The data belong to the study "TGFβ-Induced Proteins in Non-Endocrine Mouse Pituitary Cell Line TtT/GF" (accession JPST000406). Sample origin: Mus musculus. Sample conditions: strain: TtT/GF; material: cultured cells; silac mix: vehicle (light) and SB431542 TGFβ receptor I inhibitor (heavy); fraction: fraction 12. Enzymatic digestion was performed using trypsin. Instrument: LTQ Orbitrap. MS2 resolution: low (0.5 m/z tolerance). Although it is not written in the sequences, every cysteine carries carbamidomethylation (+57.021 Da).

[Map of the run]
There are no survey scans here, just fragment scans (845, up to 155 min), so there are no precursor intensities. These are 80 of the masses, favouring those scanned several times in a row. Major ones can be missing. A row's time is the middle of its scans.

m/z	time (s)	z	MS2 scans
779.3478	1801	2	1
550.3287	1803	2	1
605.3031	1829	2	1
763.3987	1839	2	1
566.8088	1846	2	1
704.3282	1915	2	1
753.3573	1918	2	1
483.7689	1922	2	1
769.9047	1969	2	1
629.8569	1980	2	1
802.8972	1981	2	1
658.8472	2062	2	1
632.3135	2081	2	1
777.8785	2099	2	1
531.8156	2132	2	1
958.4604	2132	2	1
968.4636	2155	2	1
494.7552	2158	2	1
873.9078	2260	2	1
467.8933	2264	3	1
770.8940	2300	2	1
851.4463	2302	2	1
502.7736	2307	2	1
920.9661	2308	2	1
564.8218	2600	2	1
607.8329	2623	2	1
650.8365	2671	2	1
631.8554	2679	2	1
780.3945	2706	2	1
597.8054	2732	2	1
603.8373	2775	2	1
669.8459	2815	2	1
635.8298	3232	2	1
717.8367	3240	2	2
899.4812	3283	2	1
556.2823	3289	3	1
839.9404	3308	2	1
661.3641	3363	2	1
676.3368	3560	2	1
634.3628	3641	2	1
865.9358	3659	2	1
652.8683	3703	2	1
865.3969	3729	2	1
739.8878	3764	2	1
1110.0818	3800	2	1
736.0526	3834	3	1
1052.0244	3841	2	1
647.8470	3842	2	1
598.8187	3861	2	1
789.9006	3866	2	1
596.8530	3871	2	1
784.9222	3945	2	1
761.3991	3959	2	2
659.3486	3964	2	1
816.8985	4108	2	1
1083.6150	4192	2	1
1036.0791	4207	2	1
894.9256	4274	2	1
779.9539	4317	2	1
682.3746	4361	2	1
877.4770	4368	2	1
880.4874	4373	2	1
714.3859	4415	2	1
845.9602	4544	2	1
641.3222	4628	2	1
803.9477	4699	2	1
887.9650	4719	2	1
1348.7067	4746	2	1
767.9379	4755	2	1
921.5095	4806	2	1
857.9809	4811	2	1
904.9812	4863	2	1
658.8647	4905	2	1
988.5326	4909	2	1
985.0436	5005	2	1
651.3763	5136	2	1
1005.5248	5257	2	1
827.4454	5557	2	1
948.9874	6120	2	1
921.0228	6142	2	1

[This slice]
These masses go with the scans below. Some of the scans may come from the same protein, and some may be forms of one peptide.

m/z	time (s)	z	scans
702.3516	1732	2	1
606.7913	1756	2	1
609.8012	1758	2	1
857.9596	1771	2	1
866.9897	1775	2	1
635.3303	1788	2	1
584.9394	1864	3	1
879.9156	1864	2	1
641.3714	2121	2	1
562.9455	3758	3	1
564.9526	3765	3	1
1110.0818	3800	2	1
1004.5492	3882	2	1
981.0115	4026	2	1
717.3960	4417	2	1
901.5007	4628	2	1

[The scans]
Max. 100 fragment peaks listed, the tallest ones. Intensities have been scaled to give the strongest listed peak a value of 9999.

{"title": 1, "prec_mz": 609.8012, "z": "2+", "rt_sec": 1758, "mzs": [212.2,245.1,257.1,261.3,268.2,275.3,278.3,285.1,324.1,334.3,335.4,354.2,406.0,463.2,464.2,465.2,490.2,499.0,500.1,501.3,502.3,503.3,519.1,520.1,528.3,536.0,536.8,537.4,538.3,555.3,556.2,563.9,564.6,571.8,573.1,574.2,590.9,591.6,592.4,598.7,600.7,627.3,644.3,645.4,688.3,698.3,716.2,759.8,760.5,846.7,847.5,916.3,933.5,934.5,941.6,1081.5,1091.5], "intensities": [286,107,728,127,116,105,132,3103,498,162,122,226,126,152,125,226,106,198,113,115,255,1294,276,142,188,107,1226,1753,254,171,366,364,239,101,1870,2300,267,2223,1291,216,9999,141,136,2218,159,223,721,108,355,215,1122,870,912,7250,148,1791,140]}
Candidates, best first: {"HFSSDAAPQPR(+6)": "99%"}
Protein: E3 ubiquitin-protein ligase UBR4 (Ubr4, A2AN08)
Annotated peaks: 503.3 -> y4 | 645.4 -> y6 +AA | 760.5 -> y7 +D | 847.5 -> y8 +S | 934.5 -> y9 +S | 1081.5 -> y10 +F | 285.1 -> b2 +HF | 574.2 -> b5 +SSD | 716.2 -> b7 +AA | 354.2 -> b3-H2O | 556.2 -> b5-H2O | 698.3 -> b7-H2O | 257.1 -> a2 | 600.7 -> p-H2O²⁺

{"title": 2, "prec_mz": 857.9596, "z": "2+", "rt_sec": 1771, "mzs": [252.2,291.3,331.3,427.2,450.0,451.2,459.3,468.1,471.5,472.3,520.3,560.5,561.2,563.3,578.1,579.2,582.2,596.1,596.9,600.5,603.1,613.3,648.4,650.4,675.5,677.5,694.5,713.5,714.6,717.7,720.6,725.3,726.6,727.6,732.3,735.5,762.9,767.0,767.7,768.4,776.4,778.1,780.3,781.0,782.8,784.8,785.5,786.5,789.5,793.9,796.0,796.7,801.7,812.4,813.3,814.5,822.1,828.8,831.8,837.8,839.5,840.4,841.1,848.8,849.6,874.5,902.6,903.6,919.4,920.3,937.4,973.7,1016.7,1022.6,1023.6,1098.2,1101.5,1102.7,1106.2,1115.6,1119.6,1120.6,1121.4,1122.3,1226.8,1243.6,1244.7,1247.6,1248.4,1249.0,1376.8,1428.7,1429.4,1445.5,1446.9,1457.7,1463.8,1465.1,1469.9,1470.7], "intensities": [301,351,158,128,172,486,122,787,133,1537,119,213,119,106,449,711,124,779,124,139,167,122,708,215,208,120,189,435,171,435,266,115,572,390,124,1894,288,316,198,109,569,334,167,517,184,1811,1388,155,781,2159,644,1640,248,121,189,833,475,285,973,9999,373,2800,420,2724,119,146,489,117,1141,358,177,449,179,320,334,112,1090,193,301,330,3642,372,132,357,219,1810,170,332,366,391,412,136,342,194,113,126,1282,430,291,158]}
Candidates, best first: {"HNSEKPPEPVKPEVK": "99%"}
Protein: Cysteine and histidine-rich domain-containing protein 1 (Chordc1, Q9D1P4)
Annotated peaks: 472.3 -> y4 | 796.7 -> y7 +PVK | 1022.6 -> y9 +PE | 1119.6 -> y10 +P | 560.5 -> y10²⁺ | 1376.8 -> y12 +EK | 1463.8 -> y13 +S | 789.5 -> y14²⁺ +N | 252.2 -> b2 +HN | 468.1 -> b4 +SE | 596.1 -> b5 +K | 919.4 -> b8 +PPE | 1115.6 -> b10 +PV | 1243.6 -> b11 +K | 1469.9 -> b13 +PE | 735.5 -> b13²⁺ | 784.8 -> b14²⁺ +V | 451.2 -> b4-NH3 | 579.2 -> b5-NH3 | 848.8 -> p-H2O²⁺ | 920.3 -> b8 13C | 1120.6 -> y10 13C | 1244.7 -> b11 13C | 1470.7 -> b13 13C

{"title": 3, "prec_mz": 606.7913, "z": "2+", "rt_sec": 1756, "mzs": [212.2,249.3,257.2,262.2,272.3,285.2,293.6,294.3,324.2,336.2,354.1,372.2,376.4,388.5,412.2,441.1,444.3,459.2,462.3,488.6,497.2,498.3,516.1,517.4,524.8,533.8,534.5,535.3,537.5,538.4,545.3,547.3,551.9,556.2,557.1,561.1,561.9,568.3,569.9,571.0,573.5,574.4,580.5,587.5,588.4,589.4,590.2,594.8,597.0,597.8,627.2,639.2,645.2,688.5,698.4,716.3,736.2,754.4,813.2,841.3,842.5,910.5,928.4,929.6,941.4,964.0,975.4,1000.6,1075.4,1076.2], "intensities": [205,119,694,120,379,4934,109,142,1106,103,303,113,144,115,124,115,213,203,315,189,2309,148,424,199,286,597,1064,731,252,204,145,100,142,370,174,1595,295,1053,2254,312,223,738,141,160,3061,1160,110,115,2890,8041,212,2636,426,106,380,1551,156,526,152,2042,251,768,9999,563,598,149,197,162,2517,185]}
Compared with scan 1, this peptide measures about 6.02 Da lighter. Recurring here: scan 1's b2, b5 and b7. Shifted by that mass: that scan's y4 to 497.2, y6 to 639.2, y7 to 754.4, y8 to 841.3, y9 to 928.4.
Candidates, best first: {"HFSSDAAPQPR": "99%"}
Protein: E3 ubiquitin-protein ligase UBR4 (Ubr4, A2AN08)
Annotated peaks: 272.3 -> y2 +PR | 497.2 -> y4 +PQ | 568.3 -> y5 +A | 639.2 -> y6 +A | 754.4 -> y7 +D | 841.3 -> y8 +S | 928.4 -> y9 +S | 1075.4 -> y10 +F | 285.2 -> b2 +HF | 459.2 -> b4 +SS | 574.4 -> b5 +D | 645.2 -> b6 +A | 716.3 -> b7 +A | 941.4 -> b9 +PQ | 910.5 -> y9-H2O | 354.1 -> b3-H2O | 556.2 -> b5-H2O | 627.2 -> b6-H2O | 698.4 -> b7-H2O | 257.2 -> a2 | 597.8 -> p-H2O²⁺ | 498.3 -> y4 13C | 557.1 -> b5-H2O 13C | 842.5 -> y8 13C | 929.6 -> y9 13C | 1076.2 -> y10 13C

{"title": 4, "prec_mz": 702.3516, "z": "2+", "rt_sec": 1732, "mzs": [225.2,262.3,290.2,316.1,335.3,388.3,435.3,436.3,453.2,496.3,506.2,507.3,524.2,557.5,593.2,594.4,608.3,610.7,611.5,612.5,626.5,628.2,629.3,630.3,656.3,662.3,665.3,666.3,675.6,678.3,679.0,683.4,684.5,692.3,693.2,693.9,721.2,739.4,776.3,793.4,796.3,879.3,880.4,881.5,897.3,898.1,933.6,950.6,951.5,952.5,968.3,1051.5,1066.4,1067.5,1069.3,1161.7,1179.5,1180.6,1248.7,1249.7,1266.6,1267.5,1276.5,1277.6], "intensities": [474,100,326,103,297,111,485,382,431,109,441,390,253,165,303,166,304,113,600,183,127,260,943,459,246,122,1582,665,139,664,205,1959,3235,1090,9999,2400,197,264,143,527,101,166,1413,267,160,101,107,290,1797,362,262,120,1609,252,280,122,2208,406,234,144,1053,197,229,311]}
Candidates, best first: {"HSLDASQGTATGPR(+6)": "99%"}
Protein: Pyruvate dehydrogenase protein X component, mitochondrial (Pdhx, Q8BKZ9)
Annotated peaks: 335.3 -> y3 +GPR(+6) | 608.3 -> y6 +TAT | 665.3 -> y7 +G | 793.4 -> y8 +Q | 880.4 -> y9 +S | 951.5 -> y10 +A | 1066.4 -> y11 +D | 1179.5 -> y12 +L | 1266.6 -> y13 +S | 225.2 -> b2 +HS | 453.2 -> b4 +LD | 524.2 -> b5 +A | 739.4 -> b7 +SQ | 796.3 -> b8 +G | 968.3 -> b10 +TA | 1069.3 -> b11 +T | 1248.7 -> y13-H2O | 506.2 -> b5-H2O | 593.2 -> b6-H2O | 879.3 -> b9-H2O | 1051.5 -> b11-H2O | 693.2 -> p-H2O²⁺ | 666.3 -> y7 13C | 881.5 -> y9 13C | 952.5 -> y10 13C | 1067.5 -> y11 13C | 1180.6 -> y12 13C | 1249.7 -> y13-H2O 13C | 1267.5 -> y13 13C

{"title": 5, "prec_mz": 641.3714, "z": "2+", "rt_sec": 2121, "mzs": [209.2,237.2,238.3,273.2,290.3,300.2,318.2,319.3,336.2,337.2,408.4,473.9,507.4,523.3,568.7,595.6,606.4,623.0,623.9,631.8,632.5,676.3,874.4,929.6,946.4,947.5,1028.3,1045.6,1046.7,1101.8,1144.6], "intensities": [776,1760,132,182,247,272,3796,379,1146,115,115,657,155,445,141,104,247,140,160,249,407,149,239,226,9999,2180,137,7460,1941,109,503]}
Candidates, best first: {"HVVPNEVVVQR(+6)": "99%"}
Protein: Gelsolin (Gsn, P13020)
Annotated peaks: 606.4 -> y5 | 946.4 -> y8 +PNE | 473.9 -> y8²⁺ | 1045.6 -> y9 +V | 523.3 -> y9²⁺ | 1144.6 -> y10 +V | 237.2 -> b2 +HV | 336.2 -> b3 +V | 676.3 -> b6 +PNE | 874.4 -> b8 +VV | 929.6 -> y8-NH3 | 318.2 -> b3-H2O | 209.2 -> a2 | 632.5 -> p-H2O²⁺ | 947.5 -> y8 13C | 1046.7 -> y9 13C

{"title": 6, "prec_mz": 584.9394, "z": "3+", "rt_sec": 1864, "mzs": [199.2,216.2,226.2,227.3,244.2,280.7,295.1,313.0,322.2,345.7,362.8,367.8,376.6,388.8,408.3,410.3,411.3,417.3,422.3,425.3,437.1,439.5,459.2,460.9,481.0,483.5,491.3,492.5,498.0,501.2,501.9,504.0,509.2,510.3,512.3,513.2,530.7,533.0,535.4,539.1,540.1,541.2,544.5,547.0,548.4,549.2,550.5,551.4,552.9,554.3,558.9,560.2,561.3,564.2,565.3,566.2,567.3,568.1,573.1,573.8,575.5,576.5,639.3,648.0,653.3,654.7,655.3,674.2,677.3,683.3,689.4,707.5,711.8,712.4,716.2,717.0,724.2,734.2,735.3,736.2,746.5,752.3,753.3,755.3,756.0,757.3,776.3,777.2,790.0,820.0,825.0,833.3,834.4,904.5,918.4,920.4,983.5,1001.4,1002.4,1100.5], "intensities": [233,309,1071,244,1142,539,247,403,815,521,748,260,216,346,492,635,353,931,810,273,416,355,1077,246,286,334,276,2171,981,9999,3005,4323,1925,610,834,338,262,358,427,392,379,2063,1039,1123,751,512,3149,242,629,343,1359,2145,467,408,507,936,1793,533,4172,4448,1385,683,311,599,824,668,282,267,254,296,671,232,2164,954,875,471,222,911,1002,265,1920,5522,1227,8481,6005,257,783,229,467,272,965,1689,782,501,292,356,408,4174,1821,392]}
Candidates, best first: {"NESGGHAVPAGSETHFR": "99%"}
Protein: BolA-like protein 1 (Bola1, Q9D8S9)
Annotated peaks: 322.2 -> y2 +FR | 459.2 -> y3 +H | 560.2 -> y4 +T | 689.4 -> y5 +E | 776.3 -> y6 +S | 833.3 -> y7 +G | 904.5 -> y8 +A | 1001.4 -> y9 +P | 501.2 -> y9²⁺ | 1100.5 -> y10 +V | 550.5 -> y10²⁺ | 683.3 -> y13²⁺ +GHA | 711.8 -> y14²⁺ +G | 755.3 -> y15²⁺ +S | 504.0 -> y15³⁺ | 820.0 -> y16²⁺ +E | 547.0 -> y16³⁺ | 244.2 -> b2 +NE | 653.3 -> b7 | 752.3 -> b8 +V | 376.6 -> b8²⁺ | 425.3 -> b9²⁺ +P | 920.4 -> b10 +A | 716.2 -> b15²⁺ | 492.5 -> y9-H2O²⁺ | 746.5 -> y15-H2O²⁺ | 313.0 -> b3-H2O | 564.2 -> b6-H2O | 561.3 -> y4 13C | 753.3 -> b8 13C | 777.2 -> y6 13C | 834.4 -> y7 13C | 1002.4 -> y9 13C

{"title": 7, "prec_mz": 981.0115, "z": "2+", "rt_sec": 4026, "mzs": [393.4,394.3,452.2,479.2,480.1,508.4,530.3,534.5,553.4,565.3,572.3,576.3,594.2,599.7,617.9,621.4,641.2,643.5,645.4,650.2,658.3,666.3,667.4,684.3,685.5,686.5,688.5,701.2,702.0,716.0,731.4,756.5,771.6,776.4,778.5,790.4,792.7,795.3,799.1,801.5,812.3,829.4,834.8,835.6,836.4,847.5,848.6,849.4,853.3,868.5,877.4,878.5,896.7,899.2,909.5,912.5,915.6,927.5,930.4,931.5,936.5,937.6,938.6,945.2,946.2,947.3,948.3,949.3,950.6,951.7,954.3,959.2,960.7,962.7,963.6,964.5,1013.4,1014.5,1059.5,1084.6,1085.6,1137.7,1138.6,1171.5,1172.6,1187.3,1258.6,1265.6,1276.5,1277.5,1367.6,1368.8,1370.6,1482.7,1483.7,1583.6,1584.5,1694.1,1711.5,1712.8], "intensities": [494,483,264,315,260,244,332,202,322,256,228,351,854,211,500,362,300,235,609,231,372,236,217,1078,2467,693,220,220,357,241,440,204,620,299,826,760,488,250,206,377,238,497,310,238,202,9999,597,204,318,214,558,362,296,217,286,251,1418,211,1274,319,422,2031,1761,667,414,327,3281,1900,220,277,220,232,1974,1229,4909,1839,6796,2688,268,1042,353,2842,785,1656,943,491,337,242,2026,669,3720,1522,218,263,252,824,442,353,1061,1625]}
Candidates, best first: {"TYITDPVSAPCAPPLQPK(+6)": "99%"}
Protein: Lipoma-preferred partner homolog (Lpp, Q8BFW7)
Annotated peaks: 685.5 -> y6 | 756.5 -> y7 +A | 1013.4 -> y9 +PC | 1084.6 -> y10 +A | 1171.5 -> y11 +S | 1367.6 -> y13 +PV | 684.3 -> y13²⁺ | 1482.7 -> y14 +D | 479.2 -> b4 | 594.2 -> b5 +D | 790.4 -> b7 +PV | 877.4 -> b8 +S | 948.3 -> b9 +A | 1276.5 -> b12 +PCA | 1711.5 -> b16 | 576.3 -> b5-H2O | 1187.3 -> b11-H2O | 1258.6 -> b12-H2O | 930.4 -> b9-H2O or y17²⁺ | 1583.6 -> y15 or b15 | 686.5 -> y6 13C | 878.5 -> b8 13C | 949.3 -> b9 13C | 1014.5 -> y9 13C | 1085.6 -> y10 13C | 1172.6 -> y11 13C | 1277.5 -> b12 13C | 1368.8 -> y13 13C | 1483.7 -> y14 13C

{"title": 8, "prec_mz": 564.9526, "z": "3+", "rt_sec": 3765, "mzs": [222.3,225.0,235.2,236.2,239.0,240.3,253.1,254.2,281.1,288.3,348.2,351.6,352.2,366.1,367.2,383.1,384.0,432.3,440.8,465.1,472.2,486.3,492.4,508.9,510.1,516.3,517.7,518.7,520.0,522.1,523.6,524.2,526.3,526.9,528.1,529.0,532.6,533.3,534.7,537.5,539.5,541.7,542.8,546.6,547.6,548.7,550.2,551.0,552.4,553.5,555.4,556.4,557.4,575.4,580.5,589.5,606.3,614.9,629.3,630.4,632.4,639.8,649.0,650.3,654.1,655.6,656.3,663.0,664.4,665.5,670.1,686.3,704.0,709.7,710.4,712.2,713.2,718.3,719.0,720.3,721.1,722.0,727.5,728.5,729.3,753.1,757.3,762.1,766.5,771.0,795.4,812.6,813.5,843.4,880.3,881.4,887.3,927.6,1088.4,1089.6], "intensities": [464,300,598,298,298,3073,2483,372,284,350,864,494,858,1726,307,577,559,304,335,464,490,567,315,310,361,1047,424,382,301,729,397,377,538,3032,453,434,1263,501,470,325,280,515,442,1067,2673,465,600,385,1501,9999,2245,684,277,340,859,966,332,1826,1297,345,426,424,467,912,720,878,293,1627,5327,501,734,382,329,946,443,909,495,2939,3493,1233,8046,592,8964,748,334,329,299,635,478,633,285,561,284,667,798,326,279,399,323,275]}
Candidates, best first: {"DHLVNAYNHLFESK(+6)": "99%"}
Protein: Peptidyl-prolyl cis-trans isomerase FKBP3 (Fkbp3, Q62446)
Annotated peaks: 240.3 -> y2 +SK(+6) | 516.3 -> y4 +FE | 629.3 -> y5 +L | 766.5 -> y6 +H | 440.8 -> y7²⁺ +N | 614.9 -> y10²⁺ +NAY | 664.4 -> y11²⁺ +V | 721.1 -> y12²⁺ +L | 526.9 -> y13³⁺ +H | 253.1 -> b2 +DH | 366.1 -> b3 +L | 650.3 -> b6 +VNA | 532.6 -> b9²⁺ +YNH | 589.5 -> b10²⁺ +L | 663.0 -> b11²⁺ +F | 727.5 -> b12²⁺ +E | 352.2 -> y3-NH3 | 655.6 -> y11-H2O²⁺ | 348.2 -> b3-H2O | 632.4 -> b6-H2O | 580.5 -> b10-H2O²⁺ | 718.3 -> b12-H2O²⁺ | 367.2 -> b3 13C | 630.4 -> y5 13C

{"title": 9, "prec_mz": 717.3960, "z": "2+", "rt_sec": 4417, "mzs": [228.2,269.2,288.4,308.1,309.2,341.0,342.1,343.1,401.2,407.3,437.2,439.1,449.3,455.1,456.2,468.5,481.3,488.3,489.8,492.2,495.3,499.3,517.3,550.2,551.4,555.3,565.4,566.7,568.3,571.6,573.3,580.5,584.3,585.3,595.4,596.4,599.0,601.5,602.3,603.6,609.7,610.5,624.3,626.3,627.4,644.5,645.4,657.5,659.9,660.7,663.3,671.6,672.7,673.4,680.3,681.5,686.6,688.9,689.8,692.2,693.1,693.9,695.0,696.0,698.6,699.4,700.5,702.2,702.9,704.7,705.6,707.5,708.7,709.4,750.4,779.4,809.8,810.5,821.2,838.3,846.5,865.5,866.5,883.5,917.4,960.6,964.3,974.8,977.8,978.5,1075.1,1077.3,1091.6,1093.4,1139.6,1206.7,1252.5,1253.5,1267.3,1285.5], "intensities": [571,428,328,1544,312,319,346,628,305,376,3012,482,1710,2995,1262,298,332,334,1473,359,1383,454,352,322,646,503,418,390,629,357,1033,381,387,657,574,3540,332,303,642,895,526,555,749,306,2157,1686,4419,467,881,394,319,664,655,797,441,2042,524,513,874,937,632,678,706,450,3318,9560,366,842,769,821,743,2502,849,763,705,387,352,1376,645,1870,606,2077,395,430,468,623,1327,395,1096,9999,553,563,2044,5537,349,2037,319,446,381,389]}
Candidates, best first: {"LNIDPATITWQR(+6)": "99%"}
Protein: Monofunctional C1-tetrahydrofolate synthase, mitochondrial (Mthfd1l, Q3V3R1)
Annotated peaks: 495.3 -> y3 +WQR(+6) | 596.4 -> y4 +T | 709.4 -> y5 +I | 810.5 -> y6 +T | 978.5 -> y8 +PA | 489.8 -> y8²⁺ | 1093.4 -> y9 +D | 1206.7 -> y10 +I | 228.2 -> b2 +LN | 624.3 -> b6 | 838.3 -> b8 +TI | 1253.5 -> b11 +TWQ | 692.2 -> y5-NH3 | 960.6 -> y8-H2O | 439.1 -> b4-NH3 | 707.5 -> b7-H2O

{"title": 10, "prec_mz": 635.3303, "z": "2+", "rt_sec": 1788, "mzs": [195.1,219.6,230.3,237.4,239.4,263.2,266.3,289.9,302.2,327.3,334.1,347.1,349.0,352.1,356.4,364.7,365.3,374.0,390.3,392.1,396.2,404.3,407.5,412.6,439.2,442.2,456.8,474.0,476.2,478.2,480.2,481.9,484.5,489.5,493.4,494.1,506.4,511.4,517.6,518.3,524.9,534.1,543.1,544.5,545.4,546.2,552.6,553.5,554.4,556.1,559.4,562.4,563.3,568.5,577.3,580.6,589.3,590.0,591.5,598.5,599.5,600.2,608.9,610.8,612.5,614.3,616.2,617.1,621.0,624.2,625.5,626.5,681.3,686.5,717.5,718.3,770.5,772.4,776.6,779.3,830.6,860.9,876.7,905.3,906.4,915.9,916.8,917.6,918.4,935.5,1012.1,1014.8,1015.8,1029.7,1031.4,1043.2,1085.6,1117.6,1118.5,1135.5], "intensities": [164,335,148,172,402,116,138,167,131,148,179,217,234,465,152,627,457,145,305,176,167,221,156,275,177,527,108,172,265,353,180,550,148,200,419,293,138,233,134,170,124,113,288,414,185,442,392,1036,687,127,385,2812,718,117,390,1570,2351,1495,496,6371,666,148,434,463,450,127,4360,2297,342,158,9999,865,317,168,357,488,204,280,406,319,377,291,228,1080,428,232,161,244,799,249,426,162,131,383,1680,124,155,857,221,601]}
Candidates, best first: {"THLSLSHEPDK(+6)": "60%", "something unlisted": "40%"}
Protein: Monofunctional C1-tetrahydrofolate synthase, mitochondrial (Mthfd1l, Q3V3R1), if the peptide is right
Annotated peaks: 365.3 -> y3 +PDK(+6) | 494.1 -> y4 +E | 718.3 -> y6 +SH | 918.4 -> y8 +SL | 1031.4 -> y9 +L | 352.1 -> b3 +THL | 905.3 -> b8 | 1117.6 -> b10 +PD | 347.1 -> y3-H2O | 476.2 -> y4-H2O | 906.4 -> b8 13C | 1118.5 -> b10 13C

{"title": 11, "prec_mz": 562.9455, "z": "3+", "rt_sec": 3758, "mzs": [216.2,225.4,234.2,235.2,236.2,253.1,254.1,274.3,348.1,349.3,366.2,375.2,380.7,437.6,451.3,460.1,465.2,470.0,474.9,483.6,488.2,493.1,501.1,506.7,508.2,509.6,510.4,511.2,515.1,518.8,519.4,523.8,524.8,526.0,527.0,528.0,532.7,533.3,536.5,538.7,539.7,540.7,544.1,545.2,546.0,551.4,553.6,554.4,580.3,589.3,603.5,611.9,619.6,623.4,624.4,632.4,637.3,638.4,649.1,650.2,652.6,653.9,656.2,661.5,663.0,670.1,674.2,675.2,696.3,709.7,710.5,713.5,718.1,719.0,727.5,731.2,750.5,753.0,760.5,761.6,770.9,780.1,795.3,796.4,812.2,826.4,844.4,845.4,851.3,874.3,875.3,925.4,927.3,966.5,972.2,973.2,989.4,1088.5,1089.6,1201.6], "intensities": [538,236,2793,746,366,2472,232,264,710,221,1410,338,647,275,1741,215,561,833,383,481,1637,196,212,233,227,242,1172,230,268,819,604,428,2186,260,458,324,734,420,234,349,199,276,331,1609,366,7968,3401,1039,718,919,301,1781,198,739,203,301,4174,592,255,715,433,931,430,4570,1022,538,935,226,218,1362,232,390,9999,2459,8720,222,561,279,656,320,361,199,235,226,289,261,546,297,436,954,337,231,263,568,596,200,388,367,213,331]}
Compared with scan 8, the neutral mass is about 6.02 Da lighter. Recurring here: that scan's b2, b3, b6, b10²⁺, b11²⁺ and b12²⁺. Shifted by that mass, divided by the ion's charge: scan 8's y2 to 234.2, y4 to 510.4, y5 to 623.4, y6 to 760.5, y10²⁺ to 611.9.
Candidates, best first: {"DHLVNAYNHLFESK": "99%"}
Protein: Peptidyl-prolyl cis-trans isomerase FKBP3 (Fkbp3, Q62446)
Annotated peaks: 234.2 -> y2 +SK | 510.4 -> y4 +FE | 623.4 -> y5 +L | 760.5 -> y6 +H | 874.3 -> y7 +N | 611.9 -> y10²⁺ +NAY | 661.5 -> y11²⁺ +V | 718.1 -> y12²⁺ +L | 524.8 -> y13³⁺ +H | 253.1 -> b2 +DH | 366.2 -> b3 +L | 465.2 -> b4 +V | 650.2 -> b6 +NA | 927.3 -> b8 +YN | 589.3 -> b10²⁺ +HL | 663.0 -> b11²⁺ +F | 727.5 -> b12²⁺ +E | 653.9 -> b11-H2O²⁺ | 511.2 -> y4 13C | 624.4 -> y5 13C | 761.6 -> y6 13C | 875.3 -> y7 13C

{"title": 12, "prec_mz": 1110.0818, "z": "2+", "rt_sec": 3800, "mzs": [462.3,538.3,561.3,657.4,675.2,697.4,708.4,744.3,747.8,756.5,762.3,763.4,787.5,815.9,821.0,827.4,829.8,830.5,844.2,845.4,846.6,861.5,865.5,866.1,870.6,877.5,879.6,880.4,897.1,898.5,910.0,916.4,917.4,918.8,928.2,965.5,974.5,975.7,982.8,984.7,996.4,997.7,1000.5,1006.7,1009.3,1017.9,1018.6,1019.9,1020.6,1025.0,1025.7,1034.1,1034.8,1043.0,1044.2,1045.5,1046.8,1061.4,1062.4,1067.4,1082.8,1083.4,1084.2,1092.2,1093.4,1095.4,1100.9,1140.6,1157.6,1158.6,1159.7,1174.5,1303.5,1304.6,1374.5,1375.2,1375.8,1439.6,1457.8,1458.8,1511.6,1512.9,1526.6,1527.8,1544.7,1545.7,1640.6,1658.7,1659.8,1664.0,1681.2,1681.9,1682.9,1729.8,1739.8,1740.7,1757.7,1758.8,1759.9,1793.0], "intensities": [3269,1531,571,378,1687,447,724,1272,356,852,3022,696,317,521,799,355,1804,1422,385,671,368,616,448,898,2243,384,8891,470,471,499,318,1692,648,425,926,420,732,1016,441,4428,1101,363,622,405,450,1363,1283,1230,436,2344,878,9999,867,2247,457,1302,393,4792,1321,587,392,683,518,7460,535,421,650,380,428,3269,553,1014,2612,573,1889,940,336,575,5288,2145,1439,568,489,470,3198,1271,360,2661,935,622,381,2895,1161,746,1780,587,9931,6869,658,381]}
Candidates, best first: {"AISHEHSPSDLEAHFVPLVK(+6)": "99%"}
Protein: Serine/threonine-protein phosphatase 2A 65 kDa regulatory subunit A alpha isoform (Ppp2r1a, Q76MZ3)
Annotated peaks: 462.3 -> y4 | 561.3 -> y5 +V | 708.4 -> y6 +F | 845.4 -> y7 +H | 916.4 -> y8 +A | 1045.5 -> y9 +E | 1158.6 -> y10 +L | 1457.8 -> y13 +PSD | 1544.7 -> y14 +S | 1681.9 -> y15 +H | 974.5 -> y17²⁺ +HE | 1017.9 -> y18²⁺ +S | 538.3 -> b5 | 675.2 -> b6 +H | 762.3 -> b7 +S | 1061.4 -> b10 +PSD | 1174.5 -> b11 +L | 1303.5 -> b12 +E | 1374.5 -> b13 +A | 1511.6 -> b14 +H | 756.5 -> b14²⁺ | 1658.7 -> b15 +F | 829.8 -> b15²⁺ | 1757.7 -> b16 +V | 879.6 -> b16²⁺ | 984.7 -> b18²⁺ +PL | 1034.1 -> b19²⁺ +V | 827.4 -> y7-H2O | 898.5 -> y8-H2O | 1140.6 -> y10-H2O | 1793.0 -> y16-H2O | 744.3 -> b7-H2O | 1739.8 -> b16-H2O | 1729.8 -> a16 | 763.4 -> b7 13C | 846.6 -> y7 13C | 917.4 -> y8 13C | 1062.4 -> b10 13C | 1159.7 -> y10 13C | 1304.6 -> b12 13C | 1458.8 -> y13 13C | 1545.7 -> y14 13C | 1659.8 -> b15 13C | 1682.9 -> y15 13C | 1740.7 -> b16-H2O 13C | 1758.8 -> b16 13C

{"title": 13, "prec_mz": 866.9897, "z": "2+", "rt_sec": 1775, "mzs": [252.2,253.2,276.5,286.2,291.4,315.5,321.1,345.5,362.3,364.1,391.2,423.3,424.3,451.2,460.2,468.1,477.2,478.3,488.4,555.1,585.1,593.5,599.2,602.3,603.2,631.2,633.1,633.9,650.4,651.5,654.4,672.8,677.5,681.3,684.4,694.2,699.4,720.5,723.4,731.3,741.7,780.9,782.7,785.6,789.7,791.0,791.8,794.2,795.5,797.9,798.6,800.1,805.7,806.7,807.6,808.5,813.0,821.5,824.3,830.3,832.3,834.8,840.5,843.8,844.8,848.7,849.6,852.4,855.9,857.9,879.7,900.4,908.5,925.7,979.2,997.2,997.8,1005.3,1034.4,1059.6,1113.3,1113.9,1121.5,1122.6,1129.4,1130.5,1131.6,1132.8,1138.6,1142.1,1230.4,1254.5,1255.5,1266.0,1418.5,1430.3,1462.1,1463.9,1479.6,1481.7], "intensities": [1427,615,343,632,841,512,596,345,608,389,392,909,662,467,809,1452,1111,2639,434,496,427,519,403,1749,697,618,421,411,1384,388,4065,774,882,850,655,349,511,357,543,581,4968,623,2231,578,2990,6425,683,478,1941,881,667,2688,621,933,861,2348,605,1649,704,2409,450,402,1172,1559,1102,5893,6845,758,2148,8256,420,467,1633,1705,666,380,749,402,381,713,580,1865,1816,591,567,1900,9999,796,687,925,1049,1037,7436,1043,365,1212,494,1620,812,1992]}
Candidates, best first: {"HNSEK(+6)PPEPVK(+6)PEVK(+6)": "99%"}
Protein: Cysteine and histidine-rich domain-containing protein 1 (Chordc1, Q9D1P4)
Annotated peaks: 478.3 -> y4 | 808.5 -> y7 +PVK(+6) | 1034.4 -> y9 +PE | 1131.6 -> y10 +P | 1266.0 -> y11 +K(+6) | 798.6 -> y14²⁺ +NSE | 468.1 -> b4 | 602.3 -> b5 +K(+6) | 699.4 -> b6 +P | 1121.5 -> b10 | 1255.5 -> b11 +K(+6) | 791.0 -> b14²⁺ +PEV | 364.1 -> y3-NH3 | 321.1 -> b3-H2O | 451.2 -> b4-NH3 | 585.1 -> b5-NH3 | 681.3 -> b6-H2O | 908.5 -> b8-NH3 | 1005.3 -> b9-NH3 | 252.2 -> y2 or b2 | 460.2 -> y4-H2O or y8-H2O²⁺ | 741.7 -> y13²⁺ or b13²⁺ | 1481.7 -> b13 or y13 | 857.9 -> p-H2O²⁺ | 603.2 -> b5 13C | 1122.6 -> b10 13C

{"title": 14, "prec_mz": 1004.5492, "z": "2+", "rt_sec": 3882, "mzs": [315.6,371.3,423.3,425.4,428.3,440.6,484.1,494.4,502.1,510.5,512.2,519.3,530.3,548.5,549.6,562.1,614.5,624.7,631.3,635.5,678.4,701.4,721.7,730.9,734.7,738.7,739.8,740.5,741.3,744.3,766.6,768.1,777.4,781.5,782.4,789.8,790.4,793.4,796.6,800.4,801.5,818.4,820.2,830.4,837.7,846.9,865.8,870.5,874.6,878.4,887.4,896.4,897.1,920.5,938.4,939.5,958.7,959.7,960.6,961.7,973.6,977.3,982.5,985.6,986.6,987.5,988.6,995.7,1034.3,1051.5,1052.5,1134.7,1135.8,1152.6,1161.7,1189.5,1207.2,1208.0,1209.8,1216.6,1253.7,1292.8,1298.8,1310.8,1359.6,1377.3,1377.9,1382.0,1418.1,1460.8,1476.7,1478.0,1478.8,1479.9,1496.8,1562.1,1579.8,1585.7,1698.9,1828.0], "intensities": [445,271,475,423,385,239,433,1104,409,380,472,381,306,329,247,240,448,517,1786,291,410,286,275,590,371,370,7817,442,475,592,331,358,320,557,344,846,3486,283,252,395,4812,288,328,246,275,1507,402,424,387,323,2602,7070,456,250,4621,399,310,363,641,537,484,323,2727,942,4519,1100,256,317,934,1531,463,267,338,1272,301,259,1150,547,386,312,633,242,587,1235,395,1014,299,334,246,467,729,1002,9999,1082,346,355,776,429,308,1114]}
Candidates, best first: {"TDVLTPAGTTIHGLHALER(+6)": "99%"}
Protein: Pyrroline-5-carboxylate reductase 3 (Pycr3, Q9DCC4)
Annotated peaks: 423.3 -> y3 +LER(+6) | 494.4 -> y4 +A | 631.3 -> y5 +H | 744.3 -> y6 +L | 801.5 -> y7 +G | 938.4 -> y8 +H | 1051.5 -> y9 +I | 1152.6 -> y10 +T | 1253.7 -> y11 +T | 1310.8 -> y12 +G | 1478.8 -> y14 +PA | 739.8 -> y14²⁺ | 1579.8 -> y15 +T | 790.4 -> y15²⁺ | 846.9 -> y16²⁺ +L | 896.4 -> y17²⁺ +V | 530.3 -> b5 | 1585.7 -> b16 | 1698.9 -> b17 +L | 1828.0 -> b18 +E | 920.5 -> y8-H2O | 1460.8 -> y14-H2O | 887.4 -> y17-H2O²⁺ | 512.2 -> b5-H2O | 1189.5 -> b12-H2O | 1359.6 -> b14-H2O | 1496.8 -> b15-H2O | 1479.9 -> y14 13C

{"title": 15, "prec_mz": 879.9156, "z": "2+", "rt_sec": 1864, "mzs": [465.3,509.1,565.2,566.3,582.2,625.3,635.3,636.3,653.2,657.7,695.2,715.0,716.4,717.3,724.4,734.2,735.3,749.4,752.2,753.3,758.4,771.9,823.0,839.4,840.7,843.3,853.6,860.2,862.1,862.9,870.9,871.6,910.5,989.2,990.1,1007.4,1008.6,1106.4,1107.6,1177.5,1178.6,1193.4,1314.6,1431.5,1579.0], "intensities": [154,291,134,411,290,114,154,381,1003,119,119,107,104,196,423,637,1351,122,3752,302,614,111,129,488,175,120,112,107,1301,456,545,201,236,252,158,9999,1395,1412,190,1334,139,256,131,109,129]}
Relative to scan 6, this peptide measures about 6.02 Da heavier. Recurring here: scan 6's b7 and b8. Moved by the same mass: scan 6's y4 to 566.3, y7 to 839.4, y8 to 910.5, y9 to 1007.4, y10 to 1106.4.
Candidates, best first: {"NESGGHAVPAGSETHFR(+6)": "99%"}
Protein: BolA-like protein 1 (Bola1, Q9D8S9)
Annotated peaks: 566.3 -> y4 | 839.4 -> y7 +GSE | 910.5 -> y8 +A | 1007.4 -> y9 +P | 1106.4 -> y10 +V | 1177.5 -> y11 +A | 758.4 -> y15²⁺ | 582.2 -> b6 | 653.2 -> b7 +A | 752.2 -> b8 +V | 1193.4 -> b13 | 636.3 -> b7-NH3 | 734.2 -> b8-H2O | 735.3 -> b8-NH3 | 724.4 -> a8 | 870.9 -> p-H2O²⁺ | 871.6 -> p-NH3²⁺ | 753.3 -> b8 13C | 1008.6 -> y9 13C | 1107.6 -> y10 13C | 1178.6 -> y11 13C

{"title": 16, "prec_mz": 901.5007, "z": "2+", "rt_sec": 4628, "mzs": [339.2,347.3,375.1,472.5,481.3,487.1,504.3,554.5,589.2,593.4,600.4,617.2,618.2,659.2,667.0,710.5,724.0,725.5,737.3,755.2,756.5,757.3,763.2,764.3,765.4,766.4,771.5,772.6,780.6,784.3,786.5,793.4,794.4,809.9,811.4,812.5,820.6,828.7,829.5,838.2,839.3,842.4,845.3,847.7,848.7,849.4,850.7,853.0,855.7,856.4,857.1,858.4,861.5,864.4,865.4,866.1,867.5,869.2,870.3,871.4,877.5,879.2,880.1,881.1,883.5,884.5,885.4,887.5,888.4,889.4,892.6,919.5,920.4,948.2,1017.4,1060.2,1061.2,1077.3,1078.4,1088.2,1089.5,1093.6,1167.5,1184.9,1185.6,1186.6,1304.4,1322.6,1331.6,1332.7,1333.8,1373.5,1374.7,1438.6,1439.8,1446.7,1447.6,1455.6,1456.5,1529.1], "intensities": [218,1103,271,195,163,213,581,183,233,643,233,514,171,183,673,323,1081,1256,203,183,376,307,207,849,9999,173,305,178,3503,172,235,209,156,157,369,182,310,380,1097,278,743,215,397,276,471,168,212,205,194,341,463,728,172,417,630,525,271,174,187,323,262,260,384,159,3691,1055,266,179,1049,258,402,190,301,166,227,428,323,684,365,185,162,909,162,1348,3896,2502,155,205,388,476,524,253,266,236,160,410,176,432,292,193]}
Candidates, best first: {"IEINFPAEYPFK(+6)PPK(+6)": "99%"}
Protein: Ubiquitin-conjugating enzyme E2 L3 (Ube2l3, P68037)
Annotated peaks: 347.3 -> y3 +PPK(+6) | 481.3 -> y4 +K(+6) | 725.5 -> y6 +PF | 888.4 -> y7 +Y | 1185.6 -> y10 +PAE | 593.4 -> y10²⁺ | 1332.7 -> y11 +F | 1446.7 -> y12 +N | 724.0 -> y12²⁺ | 780.6 -> y13²⁺ +I | 617.2 -> b5 | 871.4 -> y7-NH3 | 600.4 -> b5-NH3 | 1438.6 -> b12-NH3 | 589.2 -> a5 | 618.2 -> b5 13C | 889.4 -> y7 13C | 1186.6 -> y10 13C | 1439.8 -> b12-NH3 13C | 1447.6 -> y12 13C

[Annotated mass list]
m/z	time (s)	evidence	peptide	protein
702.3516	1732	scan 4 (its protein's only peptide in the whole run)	HSLDASQGTATGPR(+6)	Pdhx (rests on one peptide)
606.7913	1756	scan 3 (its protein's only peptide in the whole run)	HFSSDAAPQPR	Ubr4 (rests on one peptide)
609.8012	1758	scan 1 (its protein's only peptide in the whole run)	HFSSDAAPQPR(+6)	Ubr4 (rests on one peptide)
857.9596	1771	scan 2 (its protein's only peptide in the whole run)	HNSEKPPEPVKPEVK	Chordc1 (rests on one peptide)
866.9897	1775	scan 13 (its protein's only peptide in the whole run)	HNSEK(+6)PPEPVK(+6)PEVK(+6)	Chordc1 (rests on one peptide)
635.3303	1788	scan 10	THLSLSHEPDK(+6) (uncertain)	Mthfd1l, if the peptide is right
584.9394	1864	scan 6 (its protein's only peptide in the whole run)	NESGGHAVPAGSETHFR	Bola1 (rests on one peptide)
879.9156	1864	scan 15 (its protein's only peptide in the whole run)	NESGGHAVPAGSETHFR(+6)	Bola1 (rests on one peptide)
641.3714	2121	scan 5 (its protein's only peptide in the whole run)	HVVPNEVVVQR(+6)	Gsn (rests on one peptide)
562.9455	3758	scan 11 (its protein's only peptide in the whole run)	DHLVNAYNHLFESK	Fkbp3 (rests on one peptide)
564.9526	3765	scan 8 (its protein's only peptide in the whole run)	DHLVNAYNHLFESK(+6)	Fkbp3 (rests on one peptide)
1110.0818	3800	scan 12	AISHEHSPSDLEAHFVPLVK(+6)	Ppp2r1a
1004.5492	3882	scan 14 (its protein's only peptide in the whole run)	TDVLTPAGTTIHGLHALER(+6)	Pycr3 (rests on one peptide)
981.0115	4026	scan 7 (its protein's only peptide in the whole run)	TYITDPVSAPCAPPLQPK(+6)	Lpp (rests on one peptide)
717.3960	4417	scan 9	LNIDPATITWQR(+6)	Mthfd1l
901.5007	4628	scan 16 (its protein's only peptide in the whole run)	IEINFPAEYPFK(+6)PPK(+6)	Ube2l3 (rests on one peptide)